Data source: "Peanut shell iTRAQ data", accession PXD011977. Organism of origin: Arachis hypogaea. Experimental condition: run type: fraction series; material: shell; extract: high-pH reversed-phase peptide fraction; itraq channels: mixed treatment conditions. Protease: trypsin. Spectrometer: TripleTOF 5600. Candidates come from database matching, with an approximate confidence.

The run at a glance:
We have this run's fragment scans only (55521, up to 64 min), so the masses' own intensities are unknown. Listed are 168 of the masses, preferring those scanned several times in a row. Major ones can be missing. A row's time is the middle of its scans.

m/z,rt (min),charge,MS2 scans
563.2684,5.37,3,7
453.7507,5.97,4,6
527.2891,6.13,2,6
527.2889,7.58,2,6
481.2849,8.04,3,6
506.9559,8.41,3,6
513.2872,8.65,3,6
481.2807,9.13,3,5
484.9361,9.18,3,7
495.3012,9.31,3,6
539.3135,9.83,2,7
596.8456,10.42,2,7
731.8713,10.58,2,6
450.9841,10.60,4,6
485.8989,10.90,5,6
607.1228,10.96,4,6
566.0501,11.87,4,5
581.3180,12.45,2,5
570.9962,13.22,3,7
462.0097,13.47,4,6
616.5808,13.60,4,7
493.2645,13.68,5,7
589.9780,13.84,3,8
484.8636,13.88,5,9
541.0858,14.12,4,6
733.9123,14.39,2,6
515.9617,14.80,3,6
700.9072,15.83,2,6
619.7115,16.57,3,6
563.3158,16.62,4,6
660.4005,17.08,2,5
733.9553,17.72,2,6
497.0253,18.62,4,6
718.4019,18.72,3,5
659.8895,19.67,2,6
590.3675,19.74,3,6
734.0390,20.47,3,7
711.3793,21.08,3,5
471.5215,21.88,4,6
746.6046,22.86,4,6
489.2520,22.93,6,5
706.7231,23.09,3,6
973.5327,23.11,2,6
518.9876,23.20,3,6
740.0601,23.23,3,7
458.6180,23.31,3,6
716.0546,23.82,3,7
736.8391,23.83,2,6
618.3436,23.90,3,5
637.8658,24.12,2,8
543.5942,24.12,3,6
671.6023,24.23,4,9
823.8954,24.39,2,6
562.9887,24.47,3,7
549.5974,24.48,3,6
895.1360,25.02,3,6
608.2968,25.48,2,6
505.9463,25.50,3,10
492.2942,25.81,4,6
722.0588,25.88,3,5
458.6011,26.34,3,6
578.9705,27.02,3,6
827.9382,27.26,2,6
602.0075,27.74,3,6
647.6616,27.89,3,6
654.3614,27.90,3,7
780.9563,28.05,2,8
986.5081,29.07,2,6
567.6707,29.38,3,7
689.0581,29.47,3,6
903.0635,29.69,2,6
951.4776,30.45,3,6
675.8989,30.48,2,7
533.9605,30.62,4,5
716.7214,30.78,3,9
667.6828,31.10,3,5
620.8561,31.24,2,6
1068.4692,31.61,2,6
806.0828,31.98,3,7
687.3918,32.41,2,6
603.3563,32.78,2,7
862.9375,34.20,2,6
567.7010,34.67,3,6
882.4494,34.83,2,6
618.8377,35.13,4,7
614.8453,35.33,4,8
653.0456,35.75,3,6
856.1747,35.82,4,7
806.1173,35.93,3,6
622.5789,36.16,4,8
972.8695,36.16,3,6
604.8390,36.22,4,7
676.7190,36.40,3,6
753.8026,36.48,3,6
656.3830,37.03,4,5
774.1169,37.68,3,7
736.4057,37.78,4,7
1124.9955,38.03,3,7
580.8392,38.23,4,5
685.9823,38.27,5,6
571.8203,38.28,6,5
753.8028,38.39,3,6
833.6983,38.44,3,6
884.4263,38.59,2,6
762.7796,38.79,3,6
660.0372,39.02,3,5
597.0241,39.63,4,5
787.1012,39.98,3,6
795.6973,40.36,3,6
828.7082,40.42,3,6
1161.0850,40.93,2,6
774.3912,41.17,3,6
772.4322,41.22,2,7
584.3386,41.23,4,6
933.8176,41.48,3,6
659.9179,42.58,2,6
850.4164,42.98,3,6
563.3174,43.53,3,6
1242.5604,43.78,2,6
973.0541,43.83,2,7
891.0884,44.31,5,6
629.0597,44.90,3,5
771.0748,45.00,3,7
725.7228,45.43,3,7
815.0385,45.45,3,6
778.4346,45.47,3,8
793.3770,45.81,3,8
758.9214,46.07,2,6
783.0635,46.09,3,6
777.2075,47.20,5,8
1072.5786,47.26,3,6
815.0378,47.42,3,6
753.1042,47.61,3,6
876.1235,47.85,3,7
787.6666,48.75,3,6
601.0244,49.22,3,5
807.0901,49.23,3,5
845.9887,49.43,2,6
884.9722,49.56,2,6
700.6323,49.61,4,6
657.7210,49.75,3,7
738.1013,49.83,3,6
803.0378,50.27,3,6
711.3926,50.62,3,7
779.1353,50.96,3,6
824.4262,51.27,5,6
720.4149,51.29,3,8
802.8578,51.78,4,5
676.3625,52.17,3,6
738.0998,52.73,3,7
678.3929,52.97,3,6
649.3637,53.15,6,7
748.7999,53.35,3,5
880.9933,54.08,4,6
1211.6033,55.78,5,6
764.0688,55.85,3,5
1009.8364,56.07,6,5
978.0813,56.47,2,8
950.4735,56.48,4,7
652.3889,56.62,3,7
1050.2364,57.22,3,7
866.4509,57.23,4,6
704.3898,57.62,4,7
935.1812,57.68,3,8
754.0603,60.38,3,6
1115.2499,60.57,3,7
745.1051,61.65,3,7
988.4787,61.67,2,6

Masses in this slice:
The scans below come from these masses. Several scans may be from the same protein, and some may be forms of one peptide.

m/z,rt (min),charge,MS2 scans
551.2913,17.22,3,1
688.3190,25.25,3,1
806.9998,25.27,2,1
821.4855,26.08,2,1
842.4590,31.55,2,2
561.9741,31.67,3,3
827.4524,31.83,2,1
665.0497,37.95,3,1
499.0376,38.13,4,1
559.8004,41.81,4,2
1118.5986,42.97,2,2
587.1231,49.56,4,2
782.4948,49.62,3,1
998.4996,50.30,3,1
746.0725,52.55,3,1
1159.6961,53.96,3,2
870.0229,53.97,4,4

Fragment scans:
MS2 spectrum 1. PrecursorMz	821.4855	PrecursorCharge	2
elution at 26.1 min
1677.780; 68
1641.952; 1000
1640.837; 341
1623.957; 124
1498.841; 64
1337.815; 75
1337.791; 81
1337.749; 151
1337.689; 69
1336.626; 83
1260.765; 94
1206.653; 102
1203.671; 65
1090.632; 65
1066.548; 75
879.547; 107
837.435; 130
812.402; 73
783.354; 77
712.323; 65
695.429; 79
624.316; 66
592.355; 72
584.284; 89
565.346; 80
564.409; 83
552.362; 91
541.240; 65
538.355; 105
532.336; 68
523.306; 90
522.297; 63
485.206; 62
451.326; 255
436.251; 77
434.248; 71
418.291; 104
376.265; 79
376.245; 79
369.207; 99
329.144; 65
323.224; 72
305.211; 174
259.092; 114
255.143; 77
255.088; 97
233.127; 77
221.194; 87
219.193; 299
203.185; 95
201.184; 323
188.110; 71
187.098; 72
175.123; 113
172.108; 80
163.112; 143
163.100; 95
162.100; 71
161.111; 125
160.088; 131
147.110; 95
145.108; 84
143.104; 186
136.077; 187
Fragment matches:
y1	451.326
y2	564.409
b1	436.251
b3	624.316
b5	837.435
Peptide: [iTRAQ8plex]-MGMNVIQLK[iTRAQ8plex], probability 70%
Protein: Synaptotagmin-2 (Ahy_A06g026212, A0A445CJT8), if the peptide is right

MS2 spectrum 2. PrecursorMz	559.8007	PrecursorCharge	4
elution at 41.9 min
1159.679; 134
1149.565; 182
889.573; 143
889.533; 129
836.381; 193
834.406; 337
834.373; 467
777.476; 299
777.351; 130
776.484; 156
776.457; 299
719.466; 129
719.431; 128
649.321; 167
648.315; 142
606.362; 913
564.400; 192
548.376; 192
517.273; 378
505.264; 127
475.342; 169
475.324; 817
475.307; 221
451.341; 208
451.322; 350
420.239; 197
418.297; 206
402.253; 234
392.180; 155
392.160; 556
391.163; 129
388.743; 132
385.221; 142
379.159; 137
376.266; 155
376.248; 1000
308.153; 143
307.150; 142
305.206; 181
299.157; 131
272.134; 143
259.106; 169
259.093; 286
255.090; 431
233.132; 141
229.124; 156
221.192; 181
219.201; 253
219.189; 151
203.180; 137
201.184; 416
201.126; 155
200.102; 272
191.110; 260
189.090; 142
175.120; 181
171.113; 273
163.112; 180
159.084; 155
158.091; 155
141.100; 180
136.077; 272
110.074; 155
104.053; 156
Fragment matches:
y1	175.120
y3	402.253
y4	517.273
y5	648.315
y6	777.351
y7	834.373
b1	376.248
b2	475.324
b3	606.362
b4	719.431
b5	776.457
b6	889.533
b9	1159.679
y1-NH3	158.091
y2-NH3	272.134
y3-NH3	385.221
imm. M	104.053
Peptide: [iTRAQ8plex]-AVMIGLAQAGSVGEMDINR, probability 99%
Protein: Enoyl reductase (ER) domain-containing protein (Ahy_A03g012282, A0A445DSZ0)

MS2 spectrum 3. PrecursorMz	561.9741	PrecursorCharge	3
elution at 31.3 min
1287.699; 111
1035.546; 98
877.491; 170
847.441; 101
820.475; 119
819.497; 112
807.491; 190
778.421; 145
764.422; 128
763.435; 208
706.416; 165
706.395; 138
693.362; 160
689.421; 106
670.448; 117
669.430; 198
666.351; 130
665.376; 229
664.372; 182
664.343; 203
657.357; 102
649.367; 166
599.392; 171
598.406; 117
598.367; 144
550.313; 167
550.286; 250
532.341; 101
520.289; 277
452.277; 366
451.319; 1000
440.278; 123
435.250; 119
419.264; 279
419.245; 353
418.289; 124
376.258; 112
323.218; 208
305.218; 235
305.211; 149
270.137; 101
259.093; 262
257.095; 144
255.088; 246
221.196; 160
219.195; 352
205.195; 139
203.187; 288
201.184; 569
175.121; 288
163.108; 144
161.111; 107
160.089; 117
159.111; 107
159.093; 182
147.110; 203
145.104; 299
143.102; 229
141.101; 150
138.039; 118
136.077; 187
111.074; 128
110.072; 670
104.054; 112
Fragment matches:
y1	175.121
y4	520.289
y6	706.395
y9	1035.546
b1	419.264
b2	550.286
b3	649.367
b4	778.421
b5-H2O	847.441
imm. M	104.054
Peptide: [iTRAQ8plex]-NMVESLSVPTFR, probability 85%
Protein: Dihydrolipoamide acetyltransferase component of pyruvate dehydrogenase complex (DS421_19g671500, A0A6B9VDK1)

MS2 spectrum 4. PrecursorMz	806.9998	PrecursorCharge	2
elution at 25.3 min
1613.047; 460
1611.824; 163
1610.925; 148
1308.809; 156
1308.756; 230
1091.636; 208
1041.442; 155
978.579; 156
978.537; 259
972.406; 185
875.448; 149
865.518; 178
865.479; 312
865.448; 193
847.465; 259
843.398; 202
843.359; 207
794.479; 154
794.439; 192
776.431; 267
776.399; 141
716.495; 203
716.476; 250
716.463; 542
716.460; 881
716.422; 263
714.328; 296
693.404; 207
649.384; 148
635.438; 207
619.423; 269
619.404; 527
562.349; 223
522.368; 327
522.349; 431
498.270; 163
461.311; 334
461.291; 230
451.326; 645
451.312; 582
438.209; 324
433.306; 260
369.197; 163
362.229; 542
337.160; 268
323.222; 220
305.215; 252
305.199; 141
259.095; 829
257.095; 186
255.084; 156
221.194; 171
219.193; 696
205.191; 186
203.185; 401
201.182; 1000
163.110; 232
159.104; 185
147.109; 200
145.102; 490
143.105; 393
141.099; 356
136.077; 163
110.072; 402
Fragment matches:
y1	451.312
y2	522.349
y3	635.438
b1	362.229
b2	461.311
b3	562.349
b4	693.404
b5	794.439
b6	865.479
b7	978.579
b8	1091.636
b5-H2O	776.431
b6-H2O	847.465
a2	433.306
intact tag	305.215
Peptide: [iTRAQ8plex]-GVTMTAILAK[iTRAQ8plex], probability 65% / [iTRAQ8plex]-GVTMTALLAK[iTRAQ8plex], probability 35%
Protein: Dihydrolipoamide acetyltransferase component of pyruvate dehydrogenase complex (DS421_19g671500, A0A6B9VDK1)

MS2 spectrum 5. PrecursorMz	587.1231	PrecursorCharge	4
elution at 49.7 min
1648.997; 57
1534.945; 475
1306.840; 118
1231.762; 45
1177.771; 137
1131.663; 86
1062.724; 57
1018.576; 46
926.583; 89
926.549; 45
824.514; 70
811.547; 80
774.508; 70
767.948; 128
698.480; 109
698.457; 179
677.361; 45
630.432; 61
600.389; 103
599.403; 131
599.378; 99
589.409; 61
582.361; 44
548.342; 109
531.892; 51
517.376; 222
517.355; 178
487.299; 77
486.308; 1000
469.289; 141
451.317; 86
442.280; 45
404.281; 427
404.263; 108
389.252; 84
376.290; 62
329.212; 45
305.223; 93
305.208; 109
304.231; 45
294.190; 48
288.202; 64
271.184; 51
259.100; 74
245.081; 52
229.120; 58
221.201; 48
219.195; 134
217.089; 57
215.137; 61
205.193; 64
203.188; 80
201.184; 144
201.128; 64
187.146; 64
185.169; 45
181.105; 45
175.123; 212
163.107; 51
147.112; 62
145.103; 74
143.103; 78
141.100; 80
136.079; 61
Fragment matches:
y2	288.202
y3	389.252
y4	486.308
y5	599.378
y6	698.457
y7	811.547
y8	926.583
b1	404.281
b5	1177.771
b6	1306.840
b8	1534.945
b9^2	824.514
y5-NH3	582.361
a1	376.290
internal LD	229.120
internal LLK[iTRAQ8plex]D	774.508
Peptide: [iTRAQ8plex]-VLLK[iTRAQ8plex]DELDIVIPTIR, probability 99%
Protein: a variant or close relative of UDP-arabinopyranose mutase (Ahy_A05g024137, A0A445D5H5)

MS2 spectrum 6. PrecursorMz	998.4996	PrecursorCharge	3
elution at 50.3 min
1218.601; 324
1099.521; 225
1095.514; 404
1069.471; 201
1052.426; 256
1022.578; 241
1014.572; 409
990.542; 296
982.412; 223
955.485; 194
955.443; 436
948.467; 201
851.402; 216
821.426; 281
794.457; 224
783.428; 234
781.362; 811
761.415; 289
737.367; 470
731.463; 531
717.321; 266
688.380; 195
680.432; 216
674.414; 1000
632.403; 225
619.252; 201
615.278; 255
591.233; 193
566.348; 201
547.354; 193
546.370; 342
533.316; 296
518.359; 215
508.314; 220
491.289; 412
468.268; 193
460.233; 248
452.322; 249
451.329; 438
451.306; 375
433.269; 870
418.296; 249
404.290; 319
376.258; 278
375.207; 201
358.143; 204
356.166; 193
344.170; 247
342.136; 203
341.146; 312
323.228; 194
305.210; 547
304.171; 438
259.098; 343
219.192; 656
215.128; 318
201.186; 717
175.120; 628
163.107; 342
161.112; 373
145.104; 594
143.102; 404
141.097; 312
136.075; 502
Fragment matches:
y1	175.120
y7	781.362
y10	1095.514
y16^2	851.402
b1	433.269
b3	674.414
b6	1014.572
a2	518.359
internal PNE	341.146
imm. Y	136.075
intact tag	305.210
Peptide: [iTRAQ8plex]-QLQPNEYNSGTFTLSNLGMFGVDR isolated at M+1, probability 55% / [iTRAQ8plex]-QLQPNEYN[Deamidated]SGTFTLSNLGMFGVDR, probability 15%
Protein: Dihydrolipoamide acetyltransferase component of pyruvate dehydrogenase complex (DS421_19g671500, A0A6B9VDK1), if the peptide is right

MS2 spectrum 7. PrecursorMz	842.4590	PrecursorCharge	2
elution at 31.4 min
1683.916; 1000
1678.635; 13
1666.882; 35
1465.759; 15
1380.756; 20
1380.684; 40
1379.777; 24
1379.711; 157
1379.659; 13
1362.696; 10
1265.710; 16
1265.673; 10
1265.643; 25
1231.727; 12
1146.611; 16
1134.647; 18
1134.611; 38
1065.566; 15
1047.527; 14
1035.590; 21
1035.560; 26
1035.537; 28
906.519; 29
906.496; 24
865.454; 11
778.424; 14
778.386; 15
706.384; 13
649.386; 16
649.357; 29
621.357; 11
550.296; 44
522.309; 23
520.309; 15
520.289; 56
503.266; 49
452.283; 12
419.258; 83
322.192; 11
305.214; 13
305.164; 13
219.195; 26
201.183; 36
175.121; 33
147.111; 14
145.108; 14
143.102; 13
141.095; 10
The same neutral mass as scan 3, in a different charge state and at about the same time. Shared peaks include that scan's b1, b2, b3, y1, y4, y6 and y9.
Fragment matches:
y1	175.121
y2	322.192
y4	520.289
y6	706.384
y8	906.496
y9	1035.537
y10	1134.611
y11	1265.643
b1	419.258
b2	550.296
b3	649.357
b5	865.454
b7	1065.566
y2-NH3	305.164
y4-NH3	503.266
b7-H2O	1047.527
b8-H2O	1146.611
a2	522.309
precursor	1683.916
intact tag	305.214
Peptide: [iTRAQ8plex]-NMVESLSVPTFR, probability 99%
Protein: Dihydrolipoamide acetyltransferase component of pyruvate dehydrogenase complex (DS421_19g671500, A0A6B9VDK1)

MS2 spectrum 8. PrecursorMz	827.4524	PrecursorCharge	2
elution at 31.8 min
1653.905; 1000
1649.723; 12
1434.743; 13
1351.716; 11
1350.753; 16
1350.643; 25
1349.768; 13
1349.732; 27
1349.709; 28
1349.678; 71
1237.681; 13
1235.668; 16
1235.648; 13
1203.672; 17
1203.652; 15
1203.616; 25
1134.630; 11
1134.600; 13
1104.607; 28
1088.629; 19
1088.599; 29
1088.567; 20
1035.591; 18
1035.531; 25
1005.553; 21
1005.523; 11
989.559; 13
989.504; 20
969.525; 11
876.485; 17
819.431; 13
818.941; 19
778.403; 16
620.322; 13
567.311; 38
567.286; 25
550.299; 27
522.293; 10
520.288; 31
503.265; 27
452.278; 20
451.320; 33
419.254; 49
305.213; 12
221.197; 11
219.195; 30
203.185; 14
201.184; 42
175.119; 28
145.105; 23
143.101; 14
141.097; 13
Fragment matches:
y1	175.119
y4	520.288
y8	876.485
y9	1005.523
y9^2	503.265
y10	1104.607
y11	1235.648
b1	419.254
b2	550.299
b4	778.403
b7	1035.531
b8	1134.600
a2	522.293
precursor-NH3^2	818.941
intact tag	305.213
Peptide: [iTRAQ8plex]-NMVESLGVPTFR, probability 99%
Protein: a variant or close relative of Dihydrolipoamide acetyltransferase component of pyruvate dehydrogenase complex (DS421_19g671500, A0A6B9VDK1)

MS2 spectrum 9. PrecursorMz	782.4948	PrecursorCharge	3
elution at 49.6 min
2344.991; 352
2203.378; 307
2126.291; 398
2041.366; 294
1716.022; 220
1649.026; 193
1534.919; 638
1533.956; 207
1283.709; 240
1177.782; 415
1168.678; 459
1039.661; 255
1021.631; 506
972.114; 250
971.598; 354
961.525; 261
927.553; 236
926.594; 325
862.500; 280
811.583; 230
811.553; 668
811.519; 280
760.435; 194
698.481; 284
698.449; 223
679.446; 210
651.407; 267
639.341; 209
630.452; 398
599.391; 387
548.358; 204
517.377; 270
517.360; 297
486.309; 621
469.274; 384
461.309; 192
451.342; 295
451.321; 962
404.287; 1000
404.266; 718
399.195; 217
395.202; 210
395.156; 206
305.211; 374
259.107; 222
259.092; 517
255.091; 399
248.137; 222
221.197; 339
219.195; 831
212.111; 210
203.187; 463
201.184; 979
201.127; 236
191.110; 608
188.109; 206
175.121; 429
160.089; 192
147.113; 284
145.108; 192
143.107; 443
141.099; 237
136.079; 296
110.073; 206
Same neutral mass as scan 5, at another charge and at about the same time. Shared peaks include scan 5's b1, b5, b8, y4, y5, y6 and y7.
Fragment matches:
y1	175.121
y4	486.309
y5	599.391
y6	698.449
y7	811.553
y9	1039.661
y10	1168.678
y11	1283.709
y12	1716.022
y14^2	971.598
b1	404.287
b2	517.360
b3	630.452
b5	1177.782
b8	1534.919
y4-NH3	469.274
y9-H2O	1021.631
Peptide: [iTRAQ8plex]-VLLK[iTRAQ8plex]DELDIVIPTIR, probability 99%
Protein: a variant or close relative of UDP-arabinopyranose mutase (Ahy_A05g024137, A0A445D5H5)

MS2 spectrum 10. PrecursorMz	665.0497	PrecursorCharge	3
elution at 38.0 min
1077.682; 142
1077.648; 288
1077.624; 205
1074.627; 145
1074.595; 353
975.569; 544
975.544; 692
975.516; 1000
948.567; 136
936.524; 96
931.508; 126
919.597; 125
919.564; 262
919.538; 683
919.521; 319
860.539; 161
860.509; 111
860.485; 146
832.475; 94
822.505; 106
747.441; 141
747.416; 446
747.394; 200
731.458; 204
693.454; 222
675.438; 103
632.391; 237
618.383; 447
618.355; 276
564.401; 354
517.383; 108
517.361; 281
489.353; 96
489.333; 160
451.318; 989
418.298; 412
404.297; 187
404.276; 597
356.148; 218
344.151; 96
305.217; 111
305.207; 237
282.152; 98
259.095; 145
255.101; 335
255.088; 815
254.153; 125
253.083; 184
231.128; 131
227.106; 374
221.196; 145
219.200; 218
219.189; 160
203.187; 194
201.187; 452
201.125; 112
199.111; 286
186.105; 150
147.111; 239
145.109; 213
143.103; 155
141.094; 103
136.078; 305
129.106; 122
Fragment matches:
y1	451.318
y2	564.401
y5	919.538
b1	404.276
b2	517.361
b3	632.391
b4	747.416
b5	860.509
b7	1074.595
y3-H2O	675.438
Peptide: [iTRAQ8plex]-VLDDIDVPEELK[iTRAQ8plex], probability 99%
Protein: Nucleotidyltransferase (Ahy_B09g099898, A0A444XV17)

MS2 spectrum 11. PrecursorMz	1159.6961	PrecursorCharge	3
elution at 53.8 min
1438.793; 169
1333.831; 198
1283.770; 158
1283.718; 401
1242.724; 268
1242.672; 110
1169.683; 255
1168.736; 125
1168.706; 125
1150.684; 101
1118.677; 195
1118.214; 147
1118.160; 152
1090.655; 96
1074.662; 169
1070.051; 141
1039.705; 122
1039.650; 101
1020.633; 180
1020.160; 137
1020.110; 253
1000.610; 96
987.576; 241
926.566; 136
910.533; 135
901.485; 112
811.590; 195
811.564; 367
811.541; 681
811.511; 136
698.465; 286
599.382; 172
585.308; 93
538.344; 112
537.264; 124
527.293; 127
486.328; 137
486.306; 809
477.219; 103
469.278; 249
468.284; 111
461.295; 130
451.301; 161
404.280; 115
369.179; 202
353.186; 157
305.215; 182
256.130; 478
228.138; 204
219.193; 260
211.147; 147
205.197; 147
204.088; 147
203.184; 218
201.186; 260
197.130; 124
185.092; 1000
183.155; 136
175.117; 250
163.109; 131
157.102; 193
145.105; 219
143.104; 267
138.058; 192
Fragment matches:
y1	175.117
y4	486.306
y5	599.382
y6	698.465
y7	811.541
y8	926.566
y9	1039.650
y10	1168.706
y11	1283.718
y15^2	1020.110
b2	185.092
b3	256.130
b4	353.186
b6	537.264
b12	1438.793
y4-H2O	468.284
y4-NH3	469.278
y10-H2O	1150.684
a3	228.138
internal PSPS	369.179
intact tag	305.215
Peptide: [Acetyl]-AAAPSPSSVK[iTRAQ8plex]PVPLLK[iTRAQ8plex]DELDIVIPTIR, probability 99%
Protein: UDP-arabinopyranose mutase (Ahy_A05g024137, A0A445D5H5)

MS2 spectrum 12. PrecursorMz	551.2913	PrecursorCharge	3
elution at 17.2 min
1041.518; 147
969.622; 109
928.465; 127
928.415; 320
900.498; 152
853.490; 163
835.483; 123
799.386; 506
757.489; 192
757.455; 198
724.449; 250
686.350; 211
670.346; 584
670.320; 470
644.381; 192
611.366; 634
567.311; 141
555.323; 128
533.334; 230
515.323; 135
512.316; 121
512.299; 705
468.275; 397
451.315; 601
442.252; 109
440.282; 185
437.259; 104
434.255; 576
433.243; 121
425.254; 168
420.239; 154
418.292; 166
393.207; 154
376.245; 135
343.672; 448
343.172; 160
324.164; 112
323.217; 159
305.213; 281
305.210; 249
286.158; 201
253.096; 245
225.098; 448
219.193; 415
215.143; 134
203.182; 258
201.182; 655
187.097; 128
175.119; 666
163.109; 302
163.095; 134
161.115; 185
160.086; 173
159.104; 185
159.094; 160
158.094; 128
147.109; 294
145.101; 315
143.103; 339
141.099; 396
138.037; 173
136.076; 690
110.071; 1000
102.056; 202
Fragment matches:
y1	175.119
y3	425.254
y4	512.299
y5	611.366
y6	724.449
y7	853.490
b1	468.275
b3	670.346
b4	799.386
b5	928.415
b6	1041.518
y1-NH3	158.094
y7-H2O	835.483
a1	440.282
imm. E	102.056
imm. H	110.071
imm. Y	136.076
intact tag	305.213
Peptide: [iTRAQ8plex]-YSDEELVSHLR, probability 99%
Protein: DUF6817 domain-containing protein (Ahy_A02g005025, A0A445E5H2)

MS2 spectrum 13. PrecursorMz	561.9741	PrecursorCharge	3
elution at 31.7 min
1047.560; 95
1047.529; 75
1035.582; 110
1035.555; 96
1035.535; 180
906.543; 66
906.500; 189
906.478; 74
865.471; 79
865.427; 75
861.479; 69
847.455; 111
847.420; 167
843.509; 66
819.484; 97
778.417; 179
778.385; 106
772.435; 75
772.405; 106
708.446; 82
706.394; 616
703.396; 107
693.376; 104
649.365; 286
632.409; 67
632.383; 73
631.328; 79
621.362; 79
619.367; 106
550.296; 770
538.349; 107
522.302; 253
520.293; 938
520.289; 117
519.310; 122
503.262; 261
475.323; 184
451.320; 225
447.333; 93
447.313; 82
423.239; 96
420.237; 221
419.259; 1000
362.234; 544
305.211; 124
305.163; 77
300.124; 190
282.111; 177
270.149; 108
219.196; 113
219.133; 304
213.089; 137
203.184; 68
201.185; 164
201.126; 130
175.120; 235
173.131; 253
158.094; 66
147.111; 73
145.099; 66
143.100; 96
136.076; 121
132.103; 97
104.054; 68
Same precursor as scan 3 and at about the same time. The peaks in common include scan 3's b1, b2, b3, b4, y1, y4, y6 and y9.
Fragment matches:
y1	175.120
y3	423.239
y4	520.289
y5	619.367
y6	706.394
y7	819.484
y8	906.500
y9	1035.555
b1	419.259
b2	550.296
b3	649.365
b4	778.417
b5	865.427
y1-NH3	158.094
y2-NH3	305.163
y4-NH3	503.262
b5-H2O	847.420
b7-H2O	1047.560
a2	522.302
a3	621.362
internal SL-CO	173.131
internal SL	201.126
imm. M	104.054
Peptide: [iTRAQ8plex]-NMVESLSVPTFR, probability 99%
Protein: Dihydrolipoamide acetyltransferase component of pyruvate dehydrogenase complex (DS421_19g671500, A0A6B9VDK1)

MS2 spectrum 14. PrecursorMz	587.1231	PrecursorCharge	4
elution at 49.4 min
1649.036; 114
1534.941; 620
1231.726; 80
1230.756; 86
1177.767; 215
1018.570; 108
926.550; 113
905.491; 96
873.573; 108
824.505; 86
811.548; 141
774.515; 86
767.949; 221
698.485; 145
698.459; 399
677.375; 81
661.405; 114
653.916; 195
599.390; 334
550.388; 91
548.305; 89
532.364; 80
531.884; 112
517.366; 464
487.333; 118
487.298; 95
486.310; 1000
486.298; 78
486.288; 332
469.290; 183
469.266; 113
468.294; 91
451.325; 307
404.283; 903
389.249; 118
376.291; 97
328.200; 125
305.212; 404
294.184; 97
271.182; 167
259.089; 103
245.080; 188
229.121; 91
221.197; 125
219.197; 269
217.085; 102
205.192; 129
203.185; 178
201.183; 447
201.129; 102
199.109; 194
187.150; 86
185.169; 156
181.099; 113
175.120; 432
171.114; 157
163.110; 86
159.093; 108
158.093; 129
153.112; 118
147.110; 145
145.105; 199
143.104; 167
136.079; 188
Same precursor as scan 5 and at about the same time. Shared peaks include scan 5's b5, b8, b9^2, y3, y4, y5, y6 and y7.
Fragment matches:
y1	175.120
y3	389.249
y4	486.298
y5	599.390
y6	698.459
y7	811.548
y8	926.550
b1	404.283
b2	517.366
b4^2	531.884
b5	1177.767
b6^2	653.916
b8	1534.941
b9^2	824.505
y1-NH3	158.093
y4-H2O	468.294
a1	376.291
intact tag	305.212
Peptide: [iTRAQ8plex]-VLLK[iTRAQ8plex]DELDIVIPTIR, probability 99%
Protein: a variant or close relative of UDP-arabinopyranose mutase (Ahy_A05g024137, A0A445D5H5)

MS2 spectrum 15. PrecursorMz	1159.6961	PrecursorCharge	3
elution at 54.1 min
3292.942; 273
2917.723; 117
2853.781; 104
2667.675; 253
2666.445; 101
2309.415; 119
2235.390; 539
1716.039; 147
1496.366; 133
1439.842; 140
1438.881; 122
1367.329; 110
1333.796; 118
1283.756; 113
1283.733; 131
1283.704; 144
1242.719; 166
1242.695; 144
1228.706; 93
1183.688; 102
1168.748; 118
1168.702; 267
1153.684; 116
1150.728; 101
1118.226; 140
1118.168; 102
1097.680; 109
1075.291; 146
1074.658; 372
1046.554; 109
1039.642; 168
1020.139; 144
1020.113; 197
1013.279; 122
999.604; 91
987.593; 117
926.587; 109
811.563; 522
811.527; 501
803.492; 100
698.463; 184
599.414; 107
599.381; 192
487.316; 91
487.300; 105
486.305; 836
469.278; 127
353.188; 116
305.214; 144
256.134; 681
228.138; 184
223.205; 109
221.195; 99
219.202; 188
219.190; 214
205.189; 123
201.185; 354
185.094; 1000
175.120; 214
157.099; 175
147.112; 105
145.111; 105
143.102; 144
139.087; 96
The same precursor as scan 11 and at about the same time. Shared peaks include that scan's y4, y5, y6, y7, y9, y10, y11 and y15^2.
Fragment matches:
y1	175.120
y4	486.305
y5	599.381
y6	698.463
y7	811.527
y9	1039.642
y10	1168.702
y11	1283.733
y12	1716.039
y15^2	1020.113
y17	2235.390
y17^2	1118.168
y18	2667.675
y20	2853.781
y24^3	1074.658
y25	3292.942
b2	185.094
b3	256.134
b4	353.188
b10	1242.695
b16^2	1097.680
b17	2309.415
b22^2	1439.842
b23^2	1496.366
y4-NH3	469.278
a2	157.099
a3	228.138
precursor-H2O^3	1153.684
internal PSSVK[iTRAQ8plex]	803.492
intact tag	305.214
Peptide: [Acetyl]-AAAPSPSSVK[iTRAQ8plex]PVPLLK[iTRAQ8plex]DELDIVIPTIR, probability 99%
Protein: UDP-arabinopyranose mutase (Ahy_A05g024137, A0A445D5H5)

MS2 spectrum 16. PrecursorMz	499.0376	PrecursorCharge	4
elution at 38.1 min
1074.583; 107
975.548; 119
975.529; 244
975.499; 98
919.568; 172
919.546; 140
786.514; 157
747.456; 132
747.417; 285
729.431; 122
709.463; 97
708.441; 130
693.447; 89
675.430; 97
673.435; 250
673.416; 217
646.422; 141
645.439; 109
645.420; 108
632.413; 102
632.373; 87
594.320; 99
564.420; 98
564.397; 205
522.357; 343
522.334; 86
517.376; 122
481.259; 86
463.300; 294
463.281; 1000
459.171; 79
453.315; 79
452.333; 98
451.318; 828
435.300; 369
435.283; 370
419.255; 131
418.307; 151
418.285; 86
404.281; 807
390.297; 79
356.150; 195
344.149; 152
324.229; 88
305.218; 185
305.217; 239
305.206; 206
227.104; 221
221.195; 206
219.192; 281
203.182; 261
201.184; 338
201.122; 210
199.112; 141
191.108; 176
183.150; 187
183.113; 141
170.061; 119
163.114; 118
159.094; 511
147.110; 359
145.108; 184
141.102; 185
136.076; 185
The same neutral mass as scan 10, in a different charge state and at about the same time. The peaks in common include that scan's b1, b4, b7, y1, y2 and y5.
Fragment matches:
y1	451.318
y2	564.397
y3	693.447
y5	919.546
b1	404.281
b4	747.417
b6	975.529
b7	1074.583
y3-H2O	675.430
internal DDID	459.171
Peptide: [iTRAQ8plex]-VLDDIDVPEELK[iTRAQ8plex], probability 99%
Protein: Nucleotidyltransferase (Ahy_B09g099898, A0A444XV17)

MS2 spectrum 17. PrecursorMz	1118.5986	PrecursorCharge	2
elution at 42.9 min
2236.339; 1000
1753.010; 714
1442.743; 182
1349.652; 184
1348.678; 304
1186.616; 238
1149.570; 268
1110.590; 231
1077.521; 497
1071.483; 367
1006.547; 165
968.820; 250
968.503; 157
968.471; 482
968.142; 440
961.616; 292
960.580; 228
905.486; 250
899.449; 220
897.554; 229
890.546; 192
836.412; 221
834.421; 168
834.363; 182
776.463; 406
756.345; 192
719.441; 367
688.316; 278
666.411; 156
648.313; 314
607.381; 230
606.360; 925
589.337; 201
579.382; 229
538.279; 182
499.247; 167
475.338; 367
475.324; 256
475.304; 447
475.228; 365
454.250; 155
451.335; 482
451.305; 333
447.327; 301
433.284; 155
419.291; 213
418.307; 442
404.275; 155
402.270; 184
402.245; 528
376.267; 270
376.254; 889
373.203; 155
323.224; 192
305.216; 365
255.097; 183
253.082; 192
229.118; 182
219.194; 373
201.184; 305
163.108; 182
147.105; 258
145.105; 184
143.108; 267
The same neutral mass as scan 2, in a different charge state. The peaks in common include that scan's b1, b2, b3, b4, b5, y3, y5 and y7.
Fragment matches:
y3	402.245
y5	648.313
y7	834.363
y10	1077.521
b1	376.254
b2	475.324
b3	606.360
b4	719.441
b5	776.463
b7	960.580
a2	447.327
Peptide: [iTRAQ8plex]-AVMIGLAQAGSVGEMDINR, probability 99%
Protein: Enoyl reductase (ER) domain-containing protein (Ahy_A03g012282, A0A445DSZ0)

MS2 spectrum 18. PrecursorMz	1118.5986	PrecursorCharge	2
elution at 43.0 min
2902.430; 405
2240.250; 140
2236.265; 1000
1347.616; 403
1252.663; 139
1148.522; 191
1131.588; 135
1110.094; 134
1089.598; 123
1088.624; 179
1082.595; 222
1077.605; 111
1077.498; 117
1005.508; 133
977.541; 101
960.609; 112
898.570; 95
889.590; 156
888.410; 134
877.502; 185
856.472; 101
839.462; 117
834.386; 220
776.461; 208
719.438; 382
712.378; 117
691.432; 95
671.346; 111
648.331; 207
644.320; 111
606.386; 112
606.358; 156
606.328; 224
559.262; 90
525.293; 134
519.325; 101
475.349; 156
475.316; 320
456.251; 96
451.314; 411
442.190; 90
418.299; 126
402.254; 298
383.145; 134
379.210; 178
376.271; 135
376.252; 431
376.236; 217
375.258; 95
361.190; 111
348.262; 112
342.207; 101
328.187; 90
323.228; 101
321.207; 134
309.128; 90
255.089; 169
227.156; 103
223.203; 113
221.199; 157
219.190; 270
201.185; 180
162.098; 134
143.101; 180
Same precursor as scan 17 and at about the same time. The peaks in common include scan 17's b1, b2, b3, b4, b5, y3 and y10.
Fragment matches:
y3	402.254
y7	834.386
y10	1077.498
y11	1148.522
y13	1347.616
b1	376.252
b2	475.316
b3	606.358
b4	719.438
b5	776.461
b8	1088.624
precursor-NH3^2	1110.094
Peptide: [iTRAQ8plex]-AVMIGLAQAGSVGEMDINR, probability 99%
Protein: Enoyl reductase (ER) domain-containing protein (Ahy_A03g012282, A0A445DSZ0)

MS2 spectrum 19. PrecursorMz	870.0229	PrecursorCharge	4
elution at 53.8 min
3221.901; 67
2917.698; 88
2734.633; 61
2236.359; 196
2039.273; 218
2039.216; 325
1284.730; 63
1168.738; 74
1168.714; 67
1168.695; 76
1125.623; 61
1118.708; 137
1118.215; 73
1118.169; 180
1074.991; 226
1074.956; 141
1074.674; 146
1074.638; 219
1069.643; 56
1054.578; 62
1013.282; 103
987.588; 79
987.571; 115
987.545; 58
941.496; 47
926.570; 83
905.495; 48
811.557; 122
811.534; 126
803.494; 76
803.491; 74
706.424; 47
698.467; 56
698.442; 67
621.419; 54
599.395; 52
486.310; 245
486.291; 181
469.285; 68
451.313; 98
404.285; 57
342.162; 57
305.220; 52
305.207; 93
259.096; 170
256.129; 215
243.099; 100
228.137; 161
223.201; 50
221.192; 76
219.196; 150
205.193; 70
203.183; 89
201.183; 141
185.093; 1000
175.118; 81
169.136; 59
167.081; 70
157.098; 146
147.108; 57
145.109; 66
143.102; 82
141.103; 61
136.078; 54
The same neutral mass as scan 11, in a different charge state and at about the same time. Recurring here: that scan's b3, y1, y4, y5, y6, y7, y8 and y10.
Fragment matches:
y1	175.118
y4	486.310
y5	599.395
y6	698.467
y7	811.534
y8	926.570
y10	1168.695
y15	2039.216
y16^2	1069.643
y17^2	1118.169
y22^3	1013.282
y24	3221.901
y24^3	1074.638
b2	185.093
b3	256.129
y4-NH3	469.285
b2-H2O	167.081
a2	157.098
a3	228.137
internal PSSVK[iTRAQ8plex]	803.491
Peptide: [Acetyl]-AAAPSPSSVK[iTRAQ8plex]PVPLLK[iTRAQ8plex]DELDIVIPTIR, probability 99%
Protein: UDP-arabinopyranose mutase (Ahy_A05g024137, A0A445D5H5)

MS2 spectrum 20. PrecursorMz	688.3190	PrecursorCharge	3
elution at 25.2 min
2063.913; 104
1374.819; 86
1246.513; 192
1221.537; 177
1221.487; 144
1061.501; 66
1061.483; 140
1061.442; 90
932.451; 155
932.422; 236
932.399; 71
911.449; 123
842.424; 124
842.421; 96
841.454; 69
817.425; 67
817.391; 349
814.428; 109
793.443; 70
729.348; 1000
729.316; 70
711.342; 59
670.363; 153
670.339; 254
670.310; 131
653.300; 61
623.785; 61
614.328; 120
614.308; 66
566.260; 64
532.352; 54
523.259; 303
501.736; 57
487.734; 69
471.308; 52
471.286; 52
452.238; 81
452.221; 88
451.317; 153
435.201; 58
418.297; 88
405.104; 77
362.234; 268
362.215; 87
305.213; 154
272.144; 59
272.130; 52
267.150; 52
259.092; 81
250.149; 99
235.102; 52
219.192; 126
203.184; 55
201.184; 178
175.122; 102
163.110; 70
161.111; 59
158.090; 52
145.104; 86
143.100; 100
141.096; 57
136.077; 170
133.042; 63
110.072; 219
Fragment matches:
y1	175.122
y3	452.221
y4	523.259
y5	670.339
y6	817.391
y7	932.422
y8	1061.483
y9	1221.487
b1	362.234
b2^2	250.149
b3	614.328
b4	729.348
b5	842.424
b6^2	501.736
b7^2	566.260
b8	1246.513
y1-NH3	158.090
y3-NH3	435.201
y5-NH3	653.300
b4-H2O	711.342
internal C[Carbamidomethyl]ED	405.104
imm. H	110.072
imm. C(cam)	133.042
imm. Y	136.077
intact tag	305.213
Peptide: [iTRAQ8plex]-GHDDLC[Carbamidomethyl]EDFFAYNR, probability 99%
Protein: Enoyl reductase (ER) domain-containing protein (Ahy_A03g012282, A0A445DSZ0)

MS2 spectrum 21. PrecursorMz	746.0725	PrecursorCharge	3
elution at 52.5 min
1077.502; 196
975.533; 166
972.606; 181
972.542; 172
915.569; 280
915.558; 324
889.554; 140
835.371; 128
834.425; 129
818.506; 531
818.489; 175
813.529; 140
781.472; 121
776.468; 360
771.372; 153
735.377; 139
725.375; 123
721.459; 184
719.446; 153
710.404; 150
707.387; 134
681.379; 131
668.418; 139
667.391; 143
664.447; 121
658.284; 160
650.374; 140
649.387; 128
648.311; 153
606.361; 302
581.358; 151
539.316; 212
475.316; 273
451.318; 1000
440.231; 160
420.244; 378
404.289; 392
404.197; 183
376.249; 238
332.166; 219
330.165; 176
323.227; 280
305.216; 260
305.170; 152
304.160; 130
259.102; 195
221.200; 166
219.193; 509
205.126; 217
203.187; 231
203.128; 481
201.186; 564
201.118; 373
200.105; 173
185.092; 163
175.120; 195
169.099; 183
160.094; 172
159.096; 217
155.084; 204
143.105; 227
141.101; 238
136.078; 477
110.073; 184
Same neutral mass as scan 17, in a different charge state, but 10 min later. Shared peaks include that scan's b1, b2, b3, b4, b5, y5 and y10.
Fragment matches:
y1	175.120
y5	648.311
y10	1077.502
b1	376.249
b2	475.316
b3	606.361
b4	719.446
b5	776.468
b6	889.554
intact tag	305.216
Peptide: [iTRAQ8plex]-AVMIGLAQAGSVGEMDINR, probability 90%
Protein: Enoyl reductase (ER) domain-containing protein (Ahy_A03g012282, A0A445DSZ0)

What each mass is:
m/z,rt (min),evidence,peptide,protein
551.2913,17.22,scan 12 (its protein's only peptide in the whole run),[iTRAQ8plex]-YSDEELVSHLR,DUF6817 domain-containing protein (A0A445E5H2) (rests on one peptide)
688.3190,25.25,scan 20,[iTRAQ8plex]-GHDDLC[Carbamidomethyl]EDFFAYNR,Enoyl reductase (ER) domain-containing protein (A0A445DSZ0)
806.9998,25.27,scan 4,[iTRAQ8plex]-GVTMTAILAK[iTRAQ8plex] (I or L uncertain),Dihydrolipoamide acetyltransferase component of pyruvate dehydrogenase complex (A0A6B9VDK1)
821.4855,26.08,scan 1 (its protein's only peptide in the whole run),[iTRAQ8plex]-MGMNVIQLK[iTRAQ8plex] (uncertain),"Synaptotagmin-2 (A0A445CJT8), if the peptide is right (rests on one peptide)"
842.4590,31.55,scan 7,[iTRAQ8plex]-NMVESLSVPTFR,Dihydrolipoamide acetyltransferase component of pyruvate dehydrogenase complex (A0A6B9VDK1)
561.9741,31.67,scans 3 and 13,[iTRAQ8plex]-NMVESLSVPTFR,Dihydrolipoamide acetyltransferase component of pyruvate dehydrogenase complex (A0A6B9VDK1)
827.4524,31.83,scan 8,[iTRAQ8plex]-NMVESLGVPTFR,a variant or close relative of Dihydrolipoamide acetyltransferase component of pyruvate dehydrogenase complex (A0A6B9VDK1)
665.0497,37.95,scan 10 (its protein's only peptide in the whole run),[iTRAQ8plex]-VLDDIDVPEELK[iTRAQ8plex],Nucleotidyltransferase (A0A444XV17) (rests on one peptide)
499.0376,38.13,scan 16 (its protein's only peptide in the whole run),[iTRAQ8plex]-VLDDIDVPEELK[iTRAQ8plex],Nucleotidyltransferase (A0A444XV17) (rests on one peptide)
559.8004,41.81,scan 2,[iTRAQ8plex]-AVMIGLAQAGSVGEMDINR,Enoyl reductase (ER) domain-containing protein (A0A445DSZ0)
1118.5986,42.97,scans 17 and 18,[iTRAQ8plex]-AVMIGLAQAGSVGEMDINR,Enoyl reductase (ER) domain-containing protein (A0A445DSZ0)
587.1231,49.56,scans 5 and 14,[iTRAQ8plex]-VLLK[iTRAQ8plex]DELDIVIPTIR,a variant or close relative of UDP-arabinopyranose mutase (A0A445D5H5)
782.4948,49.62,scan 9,[iTRAQ8plex]-VLLK[iTRAQ8plex]DELDIVIPTIR,a variant or close relative of UDP-arabinopyranose mutase (A0A445D5H5)
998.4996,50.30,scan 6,[iTRAQ8plex]-QLQPNEYNSGTFTLSNLGMFGVDR isolated at M+1 (uncertain),"Dihydrolipoamide acetyltransferase component of pyruvate dehydrogenase complex (A0A6B9VDK1), if the peptide is right"
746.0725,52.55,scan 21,[iTRAQ8plex]-AVMIGLAQAGSVGEMDINR,Enoyl reductase (ER) domain-containing protein (A0A445DSZ0)
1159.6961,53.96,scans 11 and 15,[Acetyl]-AAAPSPSSVK[iTRAQ8plex]PVPLLK[iTRAQ8plex]DELDIVIPTIR,UDP-arabinopyranose mutase (A0A445D5H5)
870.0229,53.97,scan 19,[Acetyl]-AAAPSPSSVK[iTRAQ8plex]PVPLLK[iTRAQ8plex]DELDIVIPTIR,UDP-arabinopyranose mutase (A0A445D5H5)

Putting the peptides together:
- Scans 2, 17, 18, 20 and 21: 2 peptides of Enoyl reductase (ER) domain-containing protein (Ahy_A03g012282, A0A445DSZ0). These scans cover residues 161-174 and 344-362 of its 430 residues.
- Scans 3, 4, 7, 8 and 13: 3 peptides of Dihydrolipoamide acetyltransferase component of pyruvate dehydrogenase complex (DS421_19g671500, A0A6B9VDK1) or of its close relatives. Scan 6 may belong here too.
- Scans 5, 9, 11, 14, 15 and 19: 2 peptides of UDP-arabinopyranose mutase (Ahy_A05g024137, A0A445D5H5) or of its close relatives.